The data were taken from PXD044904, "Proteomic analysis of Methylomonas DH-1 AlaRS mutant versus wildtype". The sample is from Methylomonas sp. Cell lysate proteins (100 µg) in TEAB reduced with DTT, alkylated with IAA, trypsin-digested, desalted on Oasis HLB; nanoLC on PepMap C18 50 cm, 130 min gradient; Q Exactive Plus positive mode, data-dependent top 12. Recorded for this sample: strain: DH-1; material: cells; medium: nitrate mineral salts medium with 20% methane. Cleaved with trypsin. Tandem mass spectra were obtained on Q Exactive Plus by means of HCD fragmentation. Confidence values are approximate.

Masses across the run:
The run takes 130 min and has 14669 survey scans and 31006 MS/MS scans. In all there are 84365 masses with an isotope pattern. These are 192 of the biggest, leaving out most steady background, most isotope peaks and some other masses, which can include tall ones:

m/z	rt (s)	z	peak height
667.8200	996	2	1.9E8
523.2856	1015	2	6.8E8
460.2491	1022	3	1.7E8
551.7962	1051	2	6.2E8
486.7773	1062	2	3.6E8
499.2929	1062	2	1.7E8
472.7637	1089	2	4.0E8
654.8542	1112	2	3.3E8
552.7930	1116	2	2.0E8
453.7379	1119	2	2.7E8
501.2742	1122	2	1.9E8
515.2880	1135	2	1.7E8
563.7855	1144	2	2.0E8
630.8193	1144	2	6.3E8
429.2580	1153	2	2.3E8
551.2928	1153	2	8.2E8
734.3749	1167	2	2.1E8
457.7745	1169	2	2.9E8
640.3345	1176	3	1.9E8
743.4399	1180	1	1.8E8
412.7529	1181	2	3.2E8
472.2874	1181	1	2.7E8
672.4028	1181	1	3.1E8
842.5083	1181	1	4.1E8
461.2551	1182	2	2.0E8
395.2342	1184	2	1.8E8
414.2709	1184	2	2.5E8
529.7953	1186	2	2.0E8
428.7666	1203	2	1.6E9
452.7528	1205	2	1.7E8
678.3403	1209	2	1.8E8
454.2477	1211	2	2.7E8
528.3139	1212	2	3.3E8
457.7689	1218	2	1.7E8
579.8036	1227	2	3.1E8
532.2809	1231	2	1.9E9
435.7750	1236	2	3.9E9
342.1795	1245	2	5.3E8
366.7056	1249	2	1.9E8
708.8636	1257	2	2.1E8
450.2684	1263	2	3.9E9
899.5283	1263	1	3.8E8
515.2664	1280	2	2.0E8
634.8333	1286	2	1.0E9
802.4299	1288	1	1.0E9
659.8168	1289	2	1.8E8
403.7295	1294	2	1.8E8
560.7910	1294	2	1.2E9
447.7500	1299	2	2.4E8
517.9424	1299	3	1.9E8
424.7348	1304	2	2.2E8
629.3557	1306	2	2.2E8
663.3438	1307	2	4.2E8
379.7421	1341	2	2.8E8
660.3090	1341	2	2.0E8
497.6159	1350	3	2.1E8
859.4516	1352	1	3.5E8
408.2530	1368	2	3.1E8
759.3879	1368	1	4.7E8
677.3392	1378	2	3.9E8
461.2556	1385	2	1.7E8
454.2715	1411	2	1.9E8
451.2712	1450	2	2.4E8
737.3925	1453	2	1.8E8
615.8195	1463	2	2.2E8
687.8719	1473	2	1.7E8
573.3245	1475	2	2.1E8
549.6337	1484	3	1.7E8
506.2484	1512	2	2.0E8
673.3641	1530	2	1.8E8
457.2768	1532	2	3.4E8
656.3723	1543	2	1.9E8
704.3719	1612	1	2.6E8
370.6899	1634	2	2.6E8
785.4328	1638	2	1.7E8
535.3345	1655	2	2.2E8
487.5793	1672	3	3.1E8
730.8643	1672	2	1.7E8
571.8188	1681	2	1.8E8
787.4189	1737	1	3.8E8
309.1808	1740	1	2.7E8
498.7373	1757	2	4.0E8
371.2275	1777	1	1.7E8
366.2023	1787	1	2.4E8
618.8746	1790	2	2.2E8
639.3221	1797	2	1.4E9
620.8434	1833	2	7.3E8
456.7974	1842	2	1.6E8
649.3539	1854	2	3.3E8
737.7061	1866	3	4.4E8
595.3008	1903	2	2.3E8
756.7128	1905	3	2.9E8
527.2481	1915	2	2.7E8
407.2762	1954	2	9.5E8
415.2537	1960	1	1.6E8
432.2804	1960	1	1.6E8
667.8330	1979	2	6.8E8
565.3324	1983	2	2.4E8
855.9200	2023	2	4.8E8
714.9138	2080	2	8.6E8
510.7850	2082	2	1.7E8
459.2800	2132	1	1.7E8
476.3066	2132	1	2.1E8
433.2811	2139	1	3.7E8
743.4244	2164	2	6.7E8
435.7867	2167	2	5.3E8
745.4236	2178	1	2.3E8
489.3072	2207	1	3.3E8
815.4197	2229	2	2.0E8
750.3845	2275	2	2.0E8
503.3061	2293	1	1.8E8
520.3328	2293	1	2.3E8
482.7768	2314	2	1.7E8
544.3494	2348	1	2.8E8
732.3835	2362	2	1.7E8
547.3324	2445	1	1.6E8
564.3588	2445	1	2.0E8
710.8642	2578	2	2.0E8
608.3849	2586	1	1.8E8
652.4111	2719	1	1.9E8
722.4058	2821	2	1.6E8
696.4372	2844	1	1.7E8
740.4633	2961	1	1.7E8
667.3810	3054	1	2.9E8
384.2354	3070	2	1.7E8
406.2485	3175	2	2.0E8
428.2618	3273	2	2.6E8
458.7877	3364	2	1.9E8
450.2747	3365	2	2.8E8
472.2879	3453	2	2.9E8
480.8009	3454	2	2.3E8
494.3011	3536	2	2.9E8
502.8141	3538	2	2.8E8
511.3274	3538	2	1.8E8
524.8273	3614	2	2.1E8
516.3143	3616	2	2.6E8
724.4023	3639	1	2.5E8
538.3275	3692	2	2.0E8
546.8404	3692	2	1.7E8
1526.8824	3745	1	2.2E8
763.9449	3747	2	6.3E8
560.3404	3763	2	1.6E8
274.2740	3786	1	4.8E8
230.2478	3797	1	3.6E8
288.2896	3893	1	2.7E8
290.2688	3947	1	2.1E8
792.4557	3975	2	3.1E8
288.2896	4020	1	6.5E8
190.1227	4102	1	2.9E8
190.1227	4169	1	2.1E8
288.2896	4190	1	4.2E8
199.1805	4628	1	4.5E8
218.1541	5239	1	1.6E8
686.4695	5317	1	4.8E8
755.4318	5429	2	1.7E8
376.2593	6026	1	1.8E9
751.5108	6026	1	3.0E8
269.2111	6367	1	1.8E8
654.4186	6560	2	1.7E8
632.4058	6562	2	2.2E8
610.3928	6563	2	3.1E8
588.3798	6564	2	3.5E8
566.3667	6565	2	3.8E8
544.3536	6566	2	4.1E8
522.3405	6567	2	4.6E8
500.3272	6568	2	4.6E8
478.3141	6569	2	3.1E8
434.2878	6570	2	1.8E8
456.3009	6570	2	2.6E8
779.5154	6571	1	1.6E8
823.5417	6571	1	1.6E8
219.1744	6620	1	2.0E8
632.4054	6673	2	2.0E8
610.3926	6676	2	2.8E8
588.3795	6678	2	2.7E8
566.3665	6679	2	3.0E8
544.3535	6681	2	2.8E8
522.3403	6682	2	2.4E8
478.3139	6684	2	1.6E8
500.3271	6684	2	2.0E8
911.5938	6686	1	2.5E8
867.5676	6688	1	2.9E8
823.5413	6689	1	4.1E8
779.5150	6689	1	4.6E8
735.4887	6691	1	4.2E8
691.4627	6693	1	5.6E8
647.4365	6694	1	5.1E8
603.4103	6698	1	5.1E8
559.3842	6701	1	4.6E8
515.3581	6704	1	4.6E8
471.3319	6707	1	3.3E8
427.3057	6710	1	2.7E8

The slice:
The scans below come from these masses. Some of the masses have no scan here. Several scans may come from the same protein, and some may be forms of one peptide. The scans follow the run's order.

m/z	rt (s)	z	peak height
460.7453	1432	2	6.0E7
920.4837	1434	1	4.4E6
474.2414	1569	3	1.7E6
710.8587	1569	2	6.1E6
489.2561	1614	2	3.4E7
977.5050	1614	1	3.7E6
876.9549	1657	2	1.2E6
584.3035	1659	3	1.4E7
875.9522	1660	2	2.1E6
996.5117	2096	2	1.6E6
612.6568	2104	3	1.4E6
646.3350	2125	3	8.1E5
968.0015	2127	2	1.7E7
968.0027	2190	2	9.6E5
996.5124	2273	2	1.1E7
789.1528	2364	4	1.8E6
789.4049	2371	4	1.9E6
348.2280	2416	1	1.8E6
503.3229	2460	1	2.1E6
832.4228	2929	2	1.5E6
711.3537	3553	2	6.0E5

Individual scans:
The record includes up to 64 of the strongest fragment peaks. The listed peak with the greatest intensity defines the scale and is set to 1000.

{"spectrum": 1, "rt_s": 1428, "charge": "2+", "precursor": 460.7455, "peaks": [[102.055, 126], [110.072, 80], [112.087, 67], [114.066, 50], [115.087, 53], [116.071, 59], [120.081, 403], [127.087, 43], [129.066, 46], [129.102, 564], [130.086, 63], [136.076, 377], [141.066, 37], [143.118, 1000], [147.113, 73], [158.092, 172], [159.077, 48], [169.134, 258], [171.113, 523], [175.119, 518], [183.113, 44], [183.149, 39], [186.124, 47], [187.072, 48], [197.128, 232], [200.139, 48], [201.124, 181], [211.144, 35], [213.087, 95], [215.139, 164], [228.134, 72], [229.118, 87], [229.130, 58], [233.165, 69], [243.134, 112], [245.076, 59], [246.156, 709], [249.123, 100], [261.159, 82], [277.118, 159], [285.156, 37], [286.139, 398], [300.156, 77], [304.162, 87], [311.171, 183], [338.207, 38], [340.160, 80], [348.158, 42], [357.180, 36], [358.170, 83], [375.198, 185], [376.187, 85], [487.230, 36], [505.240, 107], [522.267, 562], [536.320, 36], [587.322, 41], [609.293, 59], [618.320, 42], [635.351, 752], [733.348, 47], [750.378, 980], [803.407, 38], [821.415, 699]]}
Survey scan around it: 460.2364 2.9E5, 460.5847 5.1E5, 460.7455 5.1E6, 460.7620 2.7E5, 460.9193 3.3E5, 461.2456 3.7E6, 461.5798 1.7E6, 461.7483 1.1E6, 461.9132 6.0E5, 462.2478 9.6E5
Suggested sequence: VADLFEAR - 0.99
Identified fragments: [(102.055, "immonium E"), (112.087, "immonium R-NH3"), (120.081, "immonium F"), (143.118, "a2"), (158.092, "y1-NH3"), (159.077, "internal AD-CO"), (171.113, "b2"), (175.119, "y1"), (187.072, "internal AD"), (201.124, "internal DL-CO"), (229.118, "internal DL"), (229.130, "y2-NH3"), (233.165, "internal LF-CO"), (246.156, "y2"), (249.123, "internal FE-CO"), (261.159, "internal LF"), (277.118, "internal FE"), (286.139, "b3"), (300.156, "internal ADL"), (348.158, "internal FEA"), (358.170, "y3-NH3"), (375.198, "y3"), (376.187, "internal DLF"), (505.240, "y4-NH3"), (522.267, "y4"), (618.320, "y5-NH3"), (635.351, "y5"), (733.348, "y6-NH3"), (750.378, "y6"), (803.407, "y7-H2O"), (821.415, "y7")]

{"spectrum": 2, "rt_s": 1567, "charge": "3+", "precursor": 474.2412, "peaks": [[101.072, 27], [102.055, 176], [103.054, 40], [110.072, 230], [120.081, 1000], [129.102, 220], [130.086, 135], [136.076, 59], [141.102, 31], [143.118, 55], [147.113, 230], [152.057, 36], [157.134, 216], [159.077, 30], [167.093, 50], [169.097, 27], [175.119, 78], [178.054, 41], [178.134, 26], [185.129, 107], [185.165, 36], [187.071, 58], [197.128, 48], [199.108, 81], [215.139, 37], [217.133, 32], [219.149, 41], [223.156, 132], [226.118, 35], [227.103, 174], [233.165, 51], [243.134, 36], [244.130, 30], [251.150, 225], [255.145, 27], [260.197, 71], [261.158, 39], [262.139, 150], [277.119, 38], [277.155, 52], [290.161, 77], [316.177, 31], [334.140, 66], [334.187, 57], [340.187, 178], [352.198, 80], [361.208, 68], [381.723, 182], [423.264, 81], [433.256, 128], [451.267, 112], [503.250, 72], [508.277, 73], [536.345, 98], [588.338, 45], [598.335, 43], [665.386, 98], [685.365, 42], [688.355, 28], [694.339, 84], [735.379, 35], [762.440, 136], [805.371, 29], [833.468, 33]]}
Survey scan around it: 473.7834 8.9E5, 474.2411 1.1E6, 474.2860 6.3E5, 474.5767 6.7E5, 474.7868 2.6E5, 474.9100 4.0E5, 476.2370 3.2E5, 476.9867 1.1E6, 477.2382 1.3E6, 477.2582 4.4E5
Suggested sequence: HITVFEGEFVDK - 0.99
Identified fragments: [(102.055, "immonium E"), (110.072, "immonium H"), (120.081, "immonium F"), (129.102, "y1-H2O"), (130.086, "y1-NH3"), (147.113, "y1"), (159.077, "internal EG-CO"), (187.071, "internal EG"), (197.128, "internal IT-H2O"), (215.139, "internal IT"), (217.133, "b4-H2O++"), (223.156, "a2"), (244.130, "y2-H2O"), (251.150, "b2"), (262.139, "y2"), (277.119, "internal FE"), (334.140, "internal FEG"), (334.187, "b3-H2O"), (352.198, "b3"), (361.208, "y3"), (433.256, "b4-H2O"), (451.267, "b4"), (508.277, "y4"), (598.335, "b5"), (694.339, "y6"), (805.371, "y7-H2O")]

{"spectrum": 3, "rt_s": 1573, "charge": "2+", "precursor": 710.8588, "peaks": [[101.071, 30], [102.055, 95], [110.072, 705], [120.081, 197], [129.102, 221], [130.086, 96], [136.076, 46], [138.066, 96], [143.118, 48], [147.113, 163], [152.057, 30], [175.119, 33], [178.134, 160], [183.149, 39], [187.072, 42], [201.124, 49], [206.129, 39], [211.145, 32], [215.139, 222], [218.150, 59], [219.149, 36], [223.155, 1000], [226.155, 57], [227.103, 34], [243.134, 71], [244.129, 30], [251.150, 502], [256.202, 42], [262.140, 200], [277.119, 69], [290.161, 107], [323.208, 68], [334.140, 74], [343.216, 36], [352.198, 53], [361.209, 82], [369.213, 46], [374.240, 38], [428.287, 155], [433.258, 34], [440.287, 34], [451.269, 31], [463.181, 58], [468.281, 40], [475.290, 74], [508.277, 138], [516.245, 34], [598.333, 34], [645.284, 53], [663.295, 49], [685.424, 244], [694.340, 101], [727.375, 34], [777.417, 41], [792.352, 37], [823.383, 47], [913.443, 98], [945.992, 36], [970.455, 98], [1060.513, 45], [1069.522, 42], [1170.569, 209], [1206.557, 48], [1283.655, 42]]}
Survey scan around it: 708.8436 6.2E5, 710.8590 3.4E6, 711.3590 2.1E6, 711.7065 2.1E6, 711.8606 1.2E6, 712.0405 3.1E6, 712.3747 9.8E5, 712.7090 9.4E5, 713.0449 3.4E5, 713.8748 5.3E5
Same neutral mass as scan 2, in a different charge state and at about the same time. The peaks in common include scan 2's b3, b4, b5, y1, y2, y3, y4 and y6.
Suggested sequence: HITVFEGEFVDK - 0.99
Identified fragments: [(102.055, "immonium E"), (110.072, "immonium H"), (120.081, "immonium F"), (129.102, "y1-H2O"), (130.086, "y1-NH3"), (147.113, "y1"), (187.072, "internal EG"), (201.124, "internal TV"), (215.139, "internal IT"), (223.155, "a2"), (244.129, "y2-H2O"), (251.150, "b2"), (262.140, "y2"), (277.119, "internal FE"), (334.140, "internal FEG"), (352.198, "b3"), (361.209, "y3"), (433.258, "b4-H2O"), (451.269, "b4"), (463.181, "internal FEGE"), (508.277, "y4"), (598.333, "b5"), (694.340, "y6"), (727.375, "b6"), (823.383, "y7"), (913.443, "b8"), (970.455, "y8"), (1060.513, "b9"), (1069.522, "y9"), (1170.569, "y10"), (1283.655, "y11")]

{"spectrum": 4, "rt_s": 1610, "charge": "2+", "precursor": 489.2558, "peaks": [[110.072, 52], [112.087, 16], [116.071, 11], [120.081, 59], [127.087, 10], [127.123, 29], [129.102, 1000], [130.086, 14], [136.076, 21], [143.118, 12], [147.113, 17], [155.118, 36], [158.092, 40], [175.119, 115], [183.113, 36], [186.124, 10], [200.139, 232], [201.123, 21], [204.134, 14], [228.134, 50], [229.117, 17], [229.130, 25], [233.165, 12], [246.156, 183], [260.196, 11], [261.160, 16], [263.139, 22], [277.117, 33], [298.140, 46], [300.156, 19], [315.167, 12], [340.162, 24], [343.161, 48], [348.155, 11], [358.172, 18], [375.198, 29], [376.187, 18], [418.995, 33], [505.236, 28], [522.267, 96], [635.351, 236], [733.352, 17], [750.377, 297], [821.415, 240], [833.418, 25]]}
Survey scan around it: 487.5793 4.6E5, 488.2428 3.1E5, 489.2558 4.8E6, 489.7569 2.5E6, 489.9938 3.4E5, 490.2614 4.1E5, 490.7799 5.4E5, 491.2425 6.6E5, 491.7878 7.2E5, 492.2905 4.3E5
Compared with scan 1, this peptide measures about 57.02 Da heavier. Recurring here: scan 1's y1, y2, y3, y4, y5, y6 and y7. Shifted by that mass: that scan's b2 to 228.134, b3 to 343.161.
Suggested sequence: [+57.0215]-VADLFEAR - 0.85; else something unlisted - 0.15
Identified fragments: [(112.087, "immonium R-NH3"), (120.081, "immonium F"), (129.102, "a1"), (158.092, "y1-NH3"), (175.119, "y1"), (200.139, "a2"), (201.123, "internal DL-CO"), (228.134, "b2"), (229.117, "internal DL"), (229.130, "y2-NH3"), (233.165, "internal LF-CO"), (246.156, "y2"), (261.160, "internal LF"), (277.117, "internal FE"), (300.156, "internal ADL"), (315.167, "a3"), (343.161, "b3"), (348.155, "internal FEA"), (358.172, "y3-NH3"), (375.198, "y3"), (376.187, "internal DLF"), (505.236, "y4-NH3"), (522.267, "y4"), (635.351, "y5"), (733.352, "y6-NH3"), (750.377, "y6"), (821.415, "y7")]

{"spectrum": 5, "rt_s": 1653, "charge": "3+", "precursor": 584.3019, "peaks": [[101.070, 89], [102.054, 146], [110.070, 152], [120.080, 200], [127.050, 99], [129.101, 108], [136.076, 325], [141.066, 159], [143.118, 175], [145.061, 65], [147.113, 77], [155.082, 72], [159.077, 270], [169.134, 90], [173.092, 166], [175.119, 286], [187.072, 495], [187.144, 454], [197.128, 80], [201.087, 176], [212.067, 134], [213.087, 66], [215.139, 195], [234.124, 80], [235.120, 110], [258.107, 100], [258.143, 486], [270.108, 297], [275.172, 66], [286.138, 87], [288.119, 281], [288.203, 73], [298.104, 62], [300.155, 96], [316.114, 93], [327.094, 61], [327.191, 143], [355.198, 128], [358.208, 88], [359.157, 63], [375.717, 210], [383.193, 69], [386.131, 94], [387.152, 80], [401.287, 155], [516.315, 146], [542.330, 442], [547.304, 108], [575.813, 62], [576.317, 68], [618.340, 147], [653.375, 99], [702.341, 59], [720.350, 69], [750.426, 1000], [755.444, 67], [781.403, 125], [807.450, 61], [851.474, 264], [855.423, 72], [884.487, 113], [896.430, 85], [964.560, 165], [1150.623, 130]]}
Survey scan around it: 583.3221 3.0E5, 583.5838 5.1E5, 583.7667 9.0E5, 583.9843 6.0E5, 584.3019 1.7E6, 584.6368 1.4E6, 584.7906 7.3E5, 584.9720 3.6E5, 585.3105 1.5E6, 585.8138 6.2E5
Suggested sequence: GETIAEGELTPHDILR - 0.99
Identified fragments: [(102.054, "immonium E"), (110.070, "immonium H"), (159.077, "a2"), (173.092, "internal AE-CO"), (175.119, "y1"), (187.072, "b2"), (187.144, "internal TI-CO"), (197.128, "internal TI-H2O"), (201.087, "internal AE"), (215.139, "internal TI"), (235.120, "internal PH"), (258.107, "internal AEG"), (270.108, "b3-H2O"), (288.119, "b3"), (288.203, "y2"), (298.104, "internal EGE-H2O"), (300.155, "internal GEL"), (316.114, "internal EGE"), (327.191, "y5++"), (375.717, "y6++"), (383.193, "b4-H2O"), (387.152, "internal AEGE"), (401.287, "y3"), (516.315, "y4"), (547.304, "y9++"), (575.813, "y10++"), (576.317, "internal PHDIL"), (653.375, "y5"), (750.426, "y6"), (851.474, "y7"), (964.560, "y8"), (1150.623, "y10")]

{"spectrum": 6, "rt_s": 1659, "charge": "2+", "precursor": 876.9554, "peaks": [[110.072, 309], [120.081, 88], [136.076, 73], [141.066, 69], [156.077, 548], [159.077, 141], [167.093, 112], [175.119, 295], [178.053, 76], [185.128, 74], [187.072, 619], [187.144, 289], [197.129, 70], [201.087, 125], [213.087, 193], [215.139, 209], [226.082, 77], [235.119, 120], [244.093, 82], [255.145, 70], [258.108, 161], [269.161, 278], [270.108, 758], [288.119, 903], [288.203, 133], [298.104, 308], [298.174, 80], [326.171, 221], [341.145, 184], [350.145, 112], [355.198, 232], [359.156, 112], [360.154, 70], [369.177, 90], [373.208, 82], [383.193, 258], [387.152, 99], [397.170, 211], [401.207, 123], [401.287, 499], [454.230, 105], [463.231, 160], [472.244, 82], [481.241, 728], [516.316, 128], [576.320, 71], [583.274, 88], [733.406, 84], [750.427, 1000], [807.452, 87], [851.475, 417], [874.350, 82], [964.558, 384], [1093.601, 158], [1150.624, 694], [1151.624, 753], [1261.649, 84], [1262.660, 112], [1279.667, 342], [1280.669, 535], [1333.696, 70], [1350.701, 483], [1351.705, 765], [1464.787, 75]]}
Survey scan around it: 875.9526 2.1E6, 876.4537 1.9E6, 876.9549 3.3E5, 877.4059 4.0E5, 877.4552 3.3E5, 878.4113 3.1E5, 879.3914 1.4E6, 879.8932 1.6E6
Suggested sequence: GETIAEGELTPHDILR isolated at M+2 - 0.99
Identified fragments: [(110.072, "immonium H"), (159.077, "a2"), (175.119, "y1"), (185.128, "internal IA"), (187.072, "b2"), (187.144, "internal TI-CO"), (197.129, "internal TI-H2O"), (201.087, "internal AE"), (215.139, "internal TI"), (235.119, "internal PH"), (258.108, "internal AEG"), (270.108, "b3-H2O"), (288.119, "b3"), (288.203, "y2"), (350.145, "internal PHD"), (373.208, "a4"), (383.193, "b4-H2O"), (387.152, "internal AEGE"), (401.207, "b4"), (401.287, "y3"), (454.230, "b5-H2O"), (463.231, "internal PHDI"), (472.244, "b5"), (516.316, "y4"), (583.274, "b6-H2O"), (733.406, "y6-NH3"), (750.427, "y6"), (851.475, "y7"), (964.558, "y8"), (1093.601, "y9"), (1150.624, "y10"), (1151.624, "y10 isotope"), (1261.649, "y11-H2O"), (1262.660, "y11-H2O isotope"), (1279.667, "y11"), (1280.669, "y11 isotope"), (1350.701, "y12"), (1351.705, "y12 isotope")]

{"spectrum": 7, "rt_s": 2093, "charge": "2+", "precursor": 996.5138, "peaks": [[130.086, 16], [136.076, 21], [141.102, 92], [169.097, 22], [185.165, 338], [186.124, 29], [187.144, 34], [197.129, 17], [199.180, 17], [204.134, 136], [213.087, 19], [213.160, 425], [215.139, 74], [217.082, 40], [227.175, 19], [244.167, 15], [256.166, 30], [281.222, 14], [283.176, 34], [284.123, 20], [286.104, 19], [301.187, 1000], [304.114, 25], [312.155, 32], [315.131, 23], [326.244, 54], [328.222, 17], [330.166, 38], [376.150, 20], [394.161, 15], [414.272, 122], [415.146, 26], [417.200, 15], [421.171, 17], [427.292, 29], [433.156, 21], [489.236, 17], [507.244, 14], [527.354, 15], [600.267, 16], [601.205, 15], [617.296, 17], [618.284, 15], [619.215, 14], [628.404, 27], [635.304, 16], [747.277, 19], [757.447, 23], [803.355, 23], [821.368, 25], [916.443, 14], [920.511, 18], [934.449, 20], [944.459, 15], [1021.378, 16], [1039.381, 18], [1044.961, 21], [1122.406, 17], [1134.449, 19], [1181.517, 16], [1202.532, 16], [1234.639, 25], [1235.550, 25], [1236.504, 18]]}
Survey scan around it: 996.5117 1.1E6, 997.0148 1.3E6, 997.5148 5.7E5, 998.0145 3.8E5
Suggested sequence: no peptide assigned

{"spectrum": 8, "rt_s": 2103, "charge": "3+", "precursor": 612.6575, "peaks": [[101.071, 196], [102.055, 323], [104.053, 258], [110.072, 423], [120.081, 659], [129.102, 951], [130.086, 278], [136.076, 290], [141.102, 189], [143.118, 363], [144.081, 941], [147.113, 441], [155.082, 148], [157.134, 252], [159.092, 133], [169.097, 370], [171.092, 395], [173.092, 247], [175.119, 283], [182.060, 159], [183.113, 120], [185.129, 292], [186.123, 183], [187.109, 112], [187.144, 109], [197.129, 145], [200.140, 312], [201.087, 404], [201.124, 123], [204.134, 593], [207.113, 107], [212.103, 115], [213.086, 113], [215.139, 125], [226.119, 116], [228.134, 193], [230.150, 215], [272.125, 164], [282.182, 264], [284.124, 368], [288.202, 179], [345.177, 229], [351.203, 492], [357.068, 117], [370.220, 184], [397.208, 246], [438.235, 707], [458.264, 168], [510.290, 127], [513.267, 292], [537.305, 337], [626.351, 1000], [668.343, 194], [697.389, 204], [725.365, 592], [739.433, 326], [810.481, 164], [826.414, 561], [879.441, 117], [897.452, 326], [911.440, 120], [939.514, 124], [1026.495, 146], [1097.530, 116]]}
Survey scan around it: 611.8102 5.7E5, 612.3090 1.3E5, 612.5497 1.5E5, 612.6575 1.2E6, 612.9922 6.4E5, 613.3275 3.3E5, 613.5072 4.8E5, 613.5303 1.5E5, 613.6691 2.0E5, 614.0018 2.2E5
Suggested sequence: TKDPAILAEATGMVSFGK - 0.99
Identified fragments: [(102.055, "immonium E"), (104.053, "immonium M"), (120.081, "immonium F"), (129.102, "y1-H2O"), (130.086, "y1-NH3"), (141.102, "internal PA-CO"), (147.113, "y1"), (157.134, "internal AI-CO"), (169.097, "internal PA"), (173.092, "b3++"), (185.129, "internal AI"), (186.123, "y2-H2O"), (187.109, "y2-NH3"), (201.087, "internal AE"), (204.134, "y2"), (213.086, "internal DP"), (230.150, "b2"), (272.125, "internal AEA"), (282.182, "internal PAI"), (284.124, "internal DPA"), (345.177, "b3"), (351.203, "y3"), (370.220, "b7++"), (397.208, "internal DPAI"), (438.235, "y4"), (513.267, "b5"), (537.305, "y5"), (626.351, "b6"), (668.343, "y6"), (725.365, "y7"), (739.433, "b7"), (826.414, "y8"), (879.441, "y9-H2O"), (897.452, "y9"), (939.514, "b9"), (1026.495, "y10"), (1097.530, "y11")]

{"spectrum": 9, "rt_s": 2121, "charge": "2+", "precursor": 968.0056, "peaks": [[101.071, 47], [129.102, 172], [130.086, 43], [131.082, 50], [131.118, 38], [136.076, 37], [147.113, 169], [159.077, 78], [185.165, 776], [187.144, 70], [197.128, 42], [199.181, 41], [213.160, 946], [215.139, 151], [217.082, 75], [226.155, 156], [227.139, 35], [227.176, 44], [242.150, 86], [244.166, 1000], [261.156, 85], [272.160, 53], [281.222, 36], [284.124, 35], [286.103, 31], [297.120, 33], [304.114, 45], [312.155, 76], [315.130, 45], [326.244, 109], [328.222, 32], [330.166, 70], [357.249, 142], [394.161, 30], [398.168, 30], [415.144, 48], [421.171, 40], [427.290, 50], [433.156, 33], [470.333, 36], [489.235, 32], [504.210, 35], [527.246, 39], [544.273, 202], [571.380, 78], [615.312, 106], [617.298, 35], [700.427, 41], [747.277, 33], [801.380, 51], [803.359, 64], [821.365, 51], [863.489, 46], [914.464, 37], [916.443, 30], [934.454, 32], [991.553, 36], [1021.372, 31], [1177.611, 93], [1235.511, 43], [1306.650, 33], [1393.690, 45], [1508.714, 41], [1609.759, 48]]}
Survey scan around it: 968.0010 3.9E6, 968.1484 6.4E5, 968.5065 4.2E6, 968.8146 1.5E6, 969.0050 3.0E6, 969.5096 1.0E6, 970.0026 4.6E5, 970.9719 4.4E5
Suggested sequence: VIITDSEGEQYETLIPK - 0.99
Identified fragments: [(101.071, "immonium Q"), (129.102, "y1-H2O"), (130.086, "y1-NH3"), (136.076, "immonium Y"), (147.113, "y1"), (185.165, "a2"), (187.144, "internal IT-CO"), (197.128, "internal IT-H2O"), (199.181, "internal II-CO"), (213.160, "b2"), (215.139, "internal IT"), (217.082, "internal TD"), (226.155, "y2-H2O"), (227.139, "y2-NH3"), (227.176, "internal II"), (244.166, "y2"), (286.103, "internal TDS-H2O"), (297.120, "internal GEQ-H2O"), (304.114, "internal TDS"), (312.155, "internal ITD-H2O"), (315.130, "internal GEQ"), (326.244, "b3"), (328.222, "internal IIT"), (330.166, "internal ITD"), (357.249, "y3"), (394.161, "internal YET"), (421.171, "internal EQY"), (427.290, "b4"), (433.156, "internal TDSE"), (470.333, "y4"), (571.380, "y5"), (700.427, "y6"), (863.489, "y7"), (991.553, "y8"), (1177.611, "y10"), (1306.650, "y11"), (1393.690, "y12"), (1508.714, "y13"), (1609.759, "y14")]

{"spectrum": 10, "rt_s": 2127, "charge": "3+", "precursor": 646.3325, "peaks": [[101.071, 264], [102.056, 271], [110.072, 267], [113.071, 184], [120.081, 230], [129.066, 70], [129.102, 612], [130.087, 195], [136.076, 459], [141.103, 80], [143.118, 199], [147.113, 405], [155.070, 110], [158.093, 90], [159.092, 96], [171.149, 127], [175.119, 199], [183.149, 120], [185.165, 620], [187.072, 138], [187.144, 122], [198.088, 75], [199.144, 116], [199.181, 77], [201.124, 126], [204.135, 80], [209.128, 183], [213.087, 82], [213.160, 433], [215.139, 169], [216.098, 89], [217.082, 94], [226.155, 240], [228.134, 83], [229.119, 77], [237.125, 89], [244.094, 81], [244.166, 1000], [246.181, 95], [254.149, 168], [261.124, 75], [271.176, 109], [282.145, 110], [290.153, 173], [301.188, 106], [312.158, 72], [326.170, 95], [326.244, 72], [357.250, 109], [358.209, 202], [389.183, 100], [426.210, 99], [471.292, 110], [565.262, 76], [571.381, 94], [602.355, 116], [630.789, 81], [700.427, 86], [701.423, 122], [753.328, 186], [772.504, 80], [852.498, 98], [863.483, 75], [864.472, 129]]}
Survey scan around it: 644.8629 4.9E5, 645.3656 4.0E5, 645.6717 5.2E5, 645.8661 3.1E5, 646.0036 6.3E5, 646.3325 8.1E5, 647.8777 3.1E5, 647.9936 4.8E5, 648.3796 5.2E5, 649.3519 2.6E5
Suggested sequence: VIITDSEGEQ[+0.9840]YETLIPK isolated at M+1 - 0.90
Identified fragments: [(102.056, "immonium E"), (129.102, "y1-H2O"), (130.087, "y1-NH3"), (136.076, "immonium Y"), (147.113, "y1"), (185.165, "a2"), (213.160, "b2"), (226.155, "y2-H2O"), (244.166, "y2"), (326.244, "b3"), (357.250, "y3"), (571.381, "y5"), (700.427, "y6"), (863.483, "y7")]

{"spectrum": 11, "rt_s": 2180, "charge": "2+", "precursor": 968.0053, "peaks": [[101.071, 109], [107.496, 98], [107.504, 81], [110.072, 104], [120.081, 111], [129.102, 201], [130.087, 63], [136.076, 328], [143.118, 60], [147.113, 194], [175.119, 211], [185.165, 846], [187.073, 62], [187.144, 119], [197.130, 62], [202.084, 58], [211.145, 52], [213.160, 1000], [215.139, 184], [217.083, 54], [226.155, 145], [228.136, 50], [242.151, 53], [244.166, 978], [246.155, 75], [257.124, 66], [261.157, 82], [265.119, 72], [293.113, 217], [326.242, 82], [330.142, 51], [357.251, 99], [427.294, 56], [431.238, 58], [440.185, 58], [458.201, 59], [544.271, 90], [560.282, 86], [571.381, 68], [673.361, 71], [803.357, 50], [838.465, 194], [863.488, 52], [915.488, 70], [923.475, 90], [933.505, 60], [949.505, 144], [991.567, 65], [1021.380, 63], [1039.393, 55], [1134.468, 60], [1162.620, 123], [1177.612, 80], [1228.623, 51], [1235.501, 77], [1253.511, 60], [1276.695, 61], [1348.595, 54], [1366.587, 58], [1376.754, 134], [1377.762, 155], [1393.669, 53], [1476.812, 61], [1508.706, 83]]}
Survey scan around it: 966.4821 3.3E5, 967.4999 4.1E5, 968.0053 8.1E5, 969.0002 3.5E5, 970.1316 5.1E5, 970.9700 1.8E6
Same precursor as scan 9. The peaks in common include scan 9's b4, y1, y2, y3, y5, y7, y10 and y13.
Suggested sequence: VIITDSEGEQYETLIPK - 0.99
Identified fragments: [(101.071, "immonium Q"), (129.102, "y1-H2O"), (130.087, "y1-NH3"), (136.076, "immonium Y"), (147.113, "y1"), (185.165, "a2"), (187.073, "internal EG"), (187.144, "internal IT-CO"), (197.130, "internal IT-H2O"), (211.145, "internal IP"), (213.160, "b2"), (215.139, "internal IT"), (217.083, "internal TD"), (226.155, "y2-H2O"), (244.166, "y2"), (265.119, "internal YE-CO"), (293.113, "internal YE"), (326.242, "b3"), (357.251, "y3"), (427.294, "b4"), (571.381, "y5"), (863.488, "y7"), (1177.612, "y10"), (1508.706, "y13")]

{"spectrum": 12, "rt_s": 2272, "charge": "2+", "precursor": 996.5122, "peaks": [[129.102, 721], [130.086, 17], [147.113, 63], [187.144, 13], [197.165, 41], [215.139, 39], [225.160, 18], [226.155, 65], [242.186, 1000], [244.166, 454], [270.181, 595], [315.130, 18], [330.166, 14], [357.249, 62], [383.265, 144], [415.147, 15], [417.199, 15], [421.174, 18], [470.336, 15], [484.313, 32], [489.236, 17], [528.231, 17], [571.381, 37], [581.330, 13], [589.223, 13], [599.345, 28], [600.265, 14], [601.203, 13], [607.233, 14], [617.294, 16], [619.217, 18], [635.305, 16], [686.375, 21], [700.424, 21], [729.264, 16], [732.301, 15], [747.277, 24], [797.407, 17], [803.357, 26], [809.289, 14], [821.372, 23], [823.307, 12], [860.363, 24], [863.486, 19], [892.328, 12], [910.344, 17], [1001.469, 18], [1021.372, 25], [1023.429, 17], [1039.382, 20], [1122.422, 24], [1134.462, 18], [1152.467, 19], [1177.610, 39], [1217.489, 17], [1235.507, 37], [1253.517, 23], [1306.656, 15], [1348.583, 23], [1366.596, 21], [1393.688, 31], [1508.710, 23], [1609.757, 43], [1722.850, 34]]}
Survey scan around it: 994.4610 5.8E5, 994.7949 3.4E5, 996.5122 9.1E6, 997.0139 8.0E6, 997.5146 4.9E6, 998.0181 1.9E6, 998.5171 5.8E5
Compared with scan 9, the neutral mass is about 57.01 Da heavier. Recurring here: scan 9's y5, y6, y7, y10, y11, y12, y13 and y14. Shifted by that mass: scan 9's b2 to 270.181, b3 to 383.265, b4 to 484.313.
Suggested sequence: [+57.0215]-VIITDSEGEQYETLIPK - 0.75; else something unlisted - 0.25
Identified fragments: [(129.102, "a1"), (130.086, "y1-NH3"), (147.113, "y1"), (187.144, "internal IT-CO"), (215.139, "internal IT"), (226.155, "y2-H2O"), (242.186, "a2"), (244.166, "y2"), (270.181, "b2"), (315.130, "internal GEQ"), (330.166, "internal ITD"), (357.249, "y3"), (383.265, "b3"), (417.199, "internal ITDS"), (421.174, "internal EQY"), (470.336, "y4"), (484.313, "b4"), (571.381, "y5"), (581.330, "b5-H2O"), (599.345, "b5"), (686.375, "b6"), (700.424, "y6"), (797.407, "b7-H2O"), (863.486, "y7"), (1001.469, "b9"), (1177.610, "y10"), (1306.656, "y11"), (1393.688, "y12"), (1508.710, "y13"), (1609.757, "y14"), (1722.850, "y15")]

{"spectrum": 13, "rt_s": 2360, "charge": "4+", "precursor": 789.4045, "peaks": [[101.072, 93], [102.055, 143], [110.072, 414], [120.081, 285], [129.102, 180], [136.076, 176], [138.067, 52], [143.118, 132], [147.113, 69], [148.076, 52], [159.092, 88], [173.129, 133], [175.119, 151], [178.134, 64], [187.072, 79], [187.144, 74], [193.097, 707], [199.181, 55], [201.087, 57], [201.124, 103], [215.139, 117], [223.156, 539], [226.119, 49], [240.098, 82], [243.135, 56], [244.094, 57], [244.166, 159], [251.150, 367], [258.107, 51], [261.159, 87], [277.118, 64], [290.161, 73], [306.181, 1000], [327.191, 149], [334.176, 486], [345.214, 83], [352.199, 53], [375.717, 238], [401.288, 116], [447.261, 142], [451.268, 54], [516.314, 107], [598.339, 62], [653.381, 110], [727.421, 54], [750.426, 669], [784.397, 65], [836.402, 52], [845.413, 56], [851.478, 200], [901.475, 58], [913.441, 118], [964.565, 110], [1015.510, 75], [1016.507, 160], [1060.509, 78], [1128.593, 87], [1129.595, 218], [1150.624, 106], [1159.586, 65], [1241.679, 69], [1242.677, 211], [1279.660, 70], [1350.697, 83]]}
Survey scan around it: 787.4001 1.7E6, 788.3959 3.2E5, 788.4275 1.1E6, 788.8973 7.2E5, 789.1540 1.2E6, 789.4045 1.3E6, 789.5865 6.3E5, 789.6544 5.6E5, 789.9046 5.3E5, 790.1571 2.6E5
Suggested sequence: HITVFEGEFVDKGETIAEGELTPHDILR isolated at M+2 - 0.99
Identified fragments: [(102.055, "immonium E"), (110.072, "immonium H"), (120.081, "immonium F"), (173.129, "internal TV-CO"), (175.119, "y1"), (187.072, "internal EG"), (187.144, "internal IT-CO"), (201.087, "internal AE"), (201.124, "internal TV"), (215.139, "internal IT"), (223.156, "a2"), (240.098, "internal AEG-H2O"), (243.135, "internal EL"), (251.150, "b2"), (258.107, "internal AEG"), (277.118, "internal FE"), (327.191, "y5++"), (352.199, "b3"), (375.717, "y6++"), (401.288, "y3"), (451.268, "b4"), (516.314, "y4"), (598.339, "b5"), (653.381, "y5"), (750.426, "y6"), (784.397, "b7"), (836.402, "b15-H2O++"), (845.413, "b15++"), (851.478, "y7"), (913.441, "b8"), (964.565, "y8"), (1060.509, "b9"), (1150.624, "y10"), (1159.586, "b10"), (1279.660, "y11"), (1350.697, "y12")]

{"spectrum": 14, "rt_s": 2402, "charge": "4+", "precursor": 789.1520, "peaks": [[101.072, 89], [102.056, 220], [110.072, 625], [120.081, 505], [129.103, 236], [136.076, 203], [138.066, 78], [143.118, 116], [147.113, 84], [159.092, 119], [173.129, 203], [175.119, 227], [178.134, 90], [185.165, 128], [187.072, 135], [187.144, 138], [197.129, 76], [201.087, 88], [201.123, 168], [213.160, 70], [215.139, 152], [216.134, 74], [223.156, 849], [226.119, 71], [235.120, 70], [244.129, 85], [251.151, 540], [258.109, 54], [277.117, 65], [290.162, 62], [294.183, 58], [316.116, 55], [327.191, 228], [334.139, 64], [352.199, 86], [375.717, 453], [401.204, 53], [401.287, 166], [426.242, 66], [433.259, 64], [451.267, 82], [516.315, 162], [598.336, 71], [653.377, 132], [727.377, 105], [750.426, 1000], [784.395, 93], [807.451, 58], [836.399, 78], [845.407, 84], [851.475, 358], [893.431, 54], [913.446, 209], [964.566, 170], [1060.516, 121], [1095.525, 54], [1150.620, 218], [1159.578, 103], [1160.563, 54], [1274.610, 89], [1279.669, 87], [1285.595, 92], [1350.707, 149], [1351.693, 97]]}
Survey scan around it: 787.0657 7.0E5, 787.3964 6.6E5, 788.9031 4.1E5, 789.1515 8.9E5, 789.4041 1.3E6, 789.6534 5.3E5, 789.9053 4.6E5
Suggested sequence: HITVFEGEFVDKGETIAEGELTPHDILR isolated at M+1 - 0.99
Identified fragments: [(102.056, "immonium E"), (110.072, "immonium H"), (120.081, "immonium F"), (173.129, "internal TV-CO"), (175.119, "y1"), (187.072, "internal EG"), (187.144, "internal IT-CO"), (197.129, "internal IT-H2O"), (201.087, "internal AE"), (201.123, "internal TV"), (215.139, "internal IT"), (216.134, "internal DK-CO"), (223.156, "a2"), (235.120, "internal PH"), (244.129, "internal DK"), (251.151, "b2"), (258.109, "internal AEG"), (277.117, "internal FE"), (316.116, "internal EGE"), (327.191, "y5++"), (334.139, "internal FEG"), (352.199, "b3"), (375.717, "y6++"), (401.204, "internal GETI"), (401.287, "y3"), (426.242, "y7++"), (433.259, "b4-H2O"), (451.267, "b4"), (516.315, "y4"), (598.336, "b5"), (653.377, "y5"), (727.377, "b6"), (750.426, "y6"), (784.395, "b7"), (836.399, "b15-H2O++"), (845.407, "b15++"), (851.475, "y7"), (893.431, "b16-NH3++"), (913.446, "b8"), (964.566, "y8"), (1060.516, "b9"), (1150.620, "y10"), (1159.578, "b10"), (1274.610, "b11"), (1279.669, "y11"), (1350.707, "y12")]

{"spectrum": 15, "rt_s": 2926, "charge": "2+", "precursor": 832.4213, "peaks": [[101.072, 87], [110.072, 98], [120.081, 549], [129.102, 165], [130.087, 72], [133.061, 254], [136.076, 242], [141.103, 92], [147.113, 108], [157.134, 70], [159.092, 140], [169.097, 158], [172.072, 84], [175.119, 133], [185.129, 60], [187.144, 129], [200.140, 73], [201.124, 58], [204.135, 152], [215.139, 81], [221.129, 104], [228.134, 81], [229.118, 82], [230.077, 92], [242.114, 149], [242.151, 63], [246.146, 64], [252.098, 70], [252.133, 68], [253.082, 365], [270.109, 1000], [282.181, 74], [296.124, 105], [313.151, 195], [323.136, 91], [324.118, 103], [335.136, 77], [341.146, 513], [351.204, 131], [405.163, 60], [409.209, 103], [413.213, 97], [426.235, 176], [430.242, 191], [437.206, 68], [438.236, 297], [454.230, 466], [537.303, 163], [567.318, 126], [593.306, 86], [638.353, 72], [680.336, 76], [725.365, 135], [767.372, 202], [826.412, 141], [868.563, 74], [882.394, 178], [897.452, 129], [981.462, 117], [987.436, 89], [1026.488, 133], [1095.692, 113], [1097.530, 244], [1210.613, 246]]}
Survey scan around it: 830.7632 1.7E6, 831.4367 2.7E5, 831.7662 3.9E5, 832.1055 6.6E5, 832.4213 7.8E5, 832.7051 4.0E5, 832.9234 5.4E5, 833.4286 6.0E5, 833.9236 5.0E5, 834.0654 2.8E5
Against scan 8, this peptide measures about 172.12 Da lighter. Shared peaks include scan 8's y3, y4, y5, y7, y8, y9, y10 and y11. Shifted by that mass: scan 8's b5 to 341.146 (b3 here), b6 to 454.230 (b4 here), b7 to 567.318 (b5 here).
Suggested sequence: [+57.0215]-DPAILAEATGMVSFGK - 0.65; else D[+57.0215]PAILAEATGMVSFGK - 0.05; else something unlisted - 0.30
The site of the modification is ambiguous.
Identified fragments, assuming the first: [(120.081, "immonium F"), (129.102, "y1-H2O"), (130.087, "y1-NH3"), (141.103, "internal PA-CO"), (147.113, "y1"), (157.134, "internal AI-CO"), (169.097, "internal PA"), (185.129, "internal AI"), (204.135, "y2"), (242.114, "a2"), (252.098, "b2-H2O"), (270.109, "b2"), (282.181, "internal PAI"), (313.151, "a3"), (323.136, "b3-H2O"), (341.146, "b3"), (351.204, "y3"), (426.235, "a4"), (438.236, "y4"), (454.230, "b4"), (537.303, "y5"), (567.318, "b5"), (638.353, "b6"), (725.365, "y7"), (826.412, "y8"), (897.452, "y9"), (1026.488, "y10"), (1097.530, "y11"), (1210.613, "y12")]

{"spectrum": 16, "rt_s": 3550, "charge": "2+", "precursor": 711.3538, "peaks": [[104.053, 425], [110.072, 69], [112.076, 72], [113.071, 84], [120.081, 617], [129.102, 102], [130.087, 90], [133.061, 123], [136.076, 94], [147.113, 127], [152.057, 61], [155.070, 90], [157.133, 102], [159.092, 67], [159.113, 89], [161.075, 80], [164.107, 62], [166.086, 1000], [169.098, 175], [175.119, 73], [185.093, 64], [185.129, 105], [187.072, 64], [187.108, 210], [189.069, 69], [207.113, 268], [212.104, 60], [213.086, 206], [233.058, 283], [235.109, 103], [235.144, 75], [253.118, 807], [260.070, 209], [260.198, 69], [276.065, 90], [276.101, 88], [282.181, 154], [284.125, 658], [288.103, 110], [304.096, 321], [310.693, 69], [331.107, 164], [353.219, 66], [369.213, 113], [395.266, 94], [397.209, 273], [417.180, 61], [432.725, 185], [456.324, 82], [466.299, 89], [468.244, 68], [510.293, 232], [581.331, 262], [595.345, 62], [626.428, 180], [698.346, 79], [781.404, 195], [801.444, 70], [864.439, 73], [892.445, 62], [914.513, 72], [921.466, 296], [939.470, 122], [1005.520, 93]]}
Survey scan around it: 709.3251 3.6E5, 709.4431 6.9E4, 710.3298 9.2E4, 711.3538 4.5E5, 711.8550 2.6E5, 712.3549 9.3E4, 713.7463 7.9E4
Suggested sequence: DPAILAEATGMVSF - 0.99
Identified fragments: [(104.053, "immonium M"), (120.081, "immonium F"), (157.133, "internal AI-CO"), (159.113, "internal VS-CO"), (161.075, "internal GM-CO"), (166.086, "y1"), (169.098, "internal PA"), (185.093, "a2"), (185.129, "internal AI"), (187.108, "internal VS"), (189.069, "internal GM"), (213.086, "b2"), (235.109, "y2-H2O"), (253.118, "y2"), (282.181, "internal PAI"), (284.125, "b3"), (369.213, "a4"), (395.266, "internal PAIL"), (397.209, "b4"), (510.293, "b5"), (581.331, "b6"), (595.345, "internal PAILAE"), (781.404, "b8"), (864.439, "b9-H2O"), (921.466, "b10-H2O"), (939.470, "b10")]

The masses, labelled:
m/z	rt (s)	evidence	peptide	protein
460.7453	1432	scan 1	VADLFEAR	rpoC
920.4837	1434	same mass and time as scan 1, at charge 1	VADLFEAR	rpoC
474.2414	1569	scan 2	HITVFEGEFVDK	rpoC
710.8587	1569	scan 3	HITVFEGEFVDK	rpoC
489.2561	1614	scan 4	[+57.0215]-VADLFEAR	rpoC
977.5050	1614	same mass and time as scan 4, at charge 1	[+57.0215]-VADLFEAR	rpoC
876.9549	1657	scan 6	GETIAEGELTPHDILR isolated at M+2	rpoC
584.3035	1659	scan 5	GETIAEGELTPHDILR	rpoC
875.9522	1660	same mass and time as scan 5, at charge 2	GETIAEGELTPHDILR	rpoC
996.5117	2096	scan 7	unassigned	-
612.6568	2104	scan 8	TKDPAILAEATGMVSFGK	rpoC
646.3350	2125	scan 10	VIITDSEGEQ[+0.9840]YETLIPK isolated at M+1	rpoC
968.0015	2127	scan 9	VIITDSEGEQYETLIPK	rpoC
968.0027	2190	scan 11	VIITDSEGEQYETLIPK	rpoC
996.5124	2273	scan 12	[+57.0215]-VIITDSEGEQYETLIPK (uncertain)	rpoC, if the peptide is right
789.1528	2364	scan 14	HITVFEGEFVDKGETIAEGELTPHDILR isolated at M+1	rpoC
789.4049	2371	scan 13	HITVFEGEFVDKGETIAEGELTPHDILR isolated at M+2	rpoC
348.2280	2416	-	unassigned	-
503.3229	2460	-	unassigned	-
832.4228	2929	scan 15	[+57.0215]-DPAILAEATGMVSFGK (uncertain)	rpoC, if the peptide is right
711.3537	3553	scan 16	DPAILAEATGMVSF	rpoC

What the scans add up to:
- Scans 1, 2, 3, 4, 5, 6, 8, 9, 10, 11, 13, 14 and 16: 7 peptides of DNA-directed RNA polymerase subunit beta' (rpoC, A0AA91DHX9, Methylomonas koyamae). These scans cover residues 1137-1144, 1146-1163, 1171-1187 and 1190-1217 of its 1399 residues. Scans 12 and 15 may belong here too.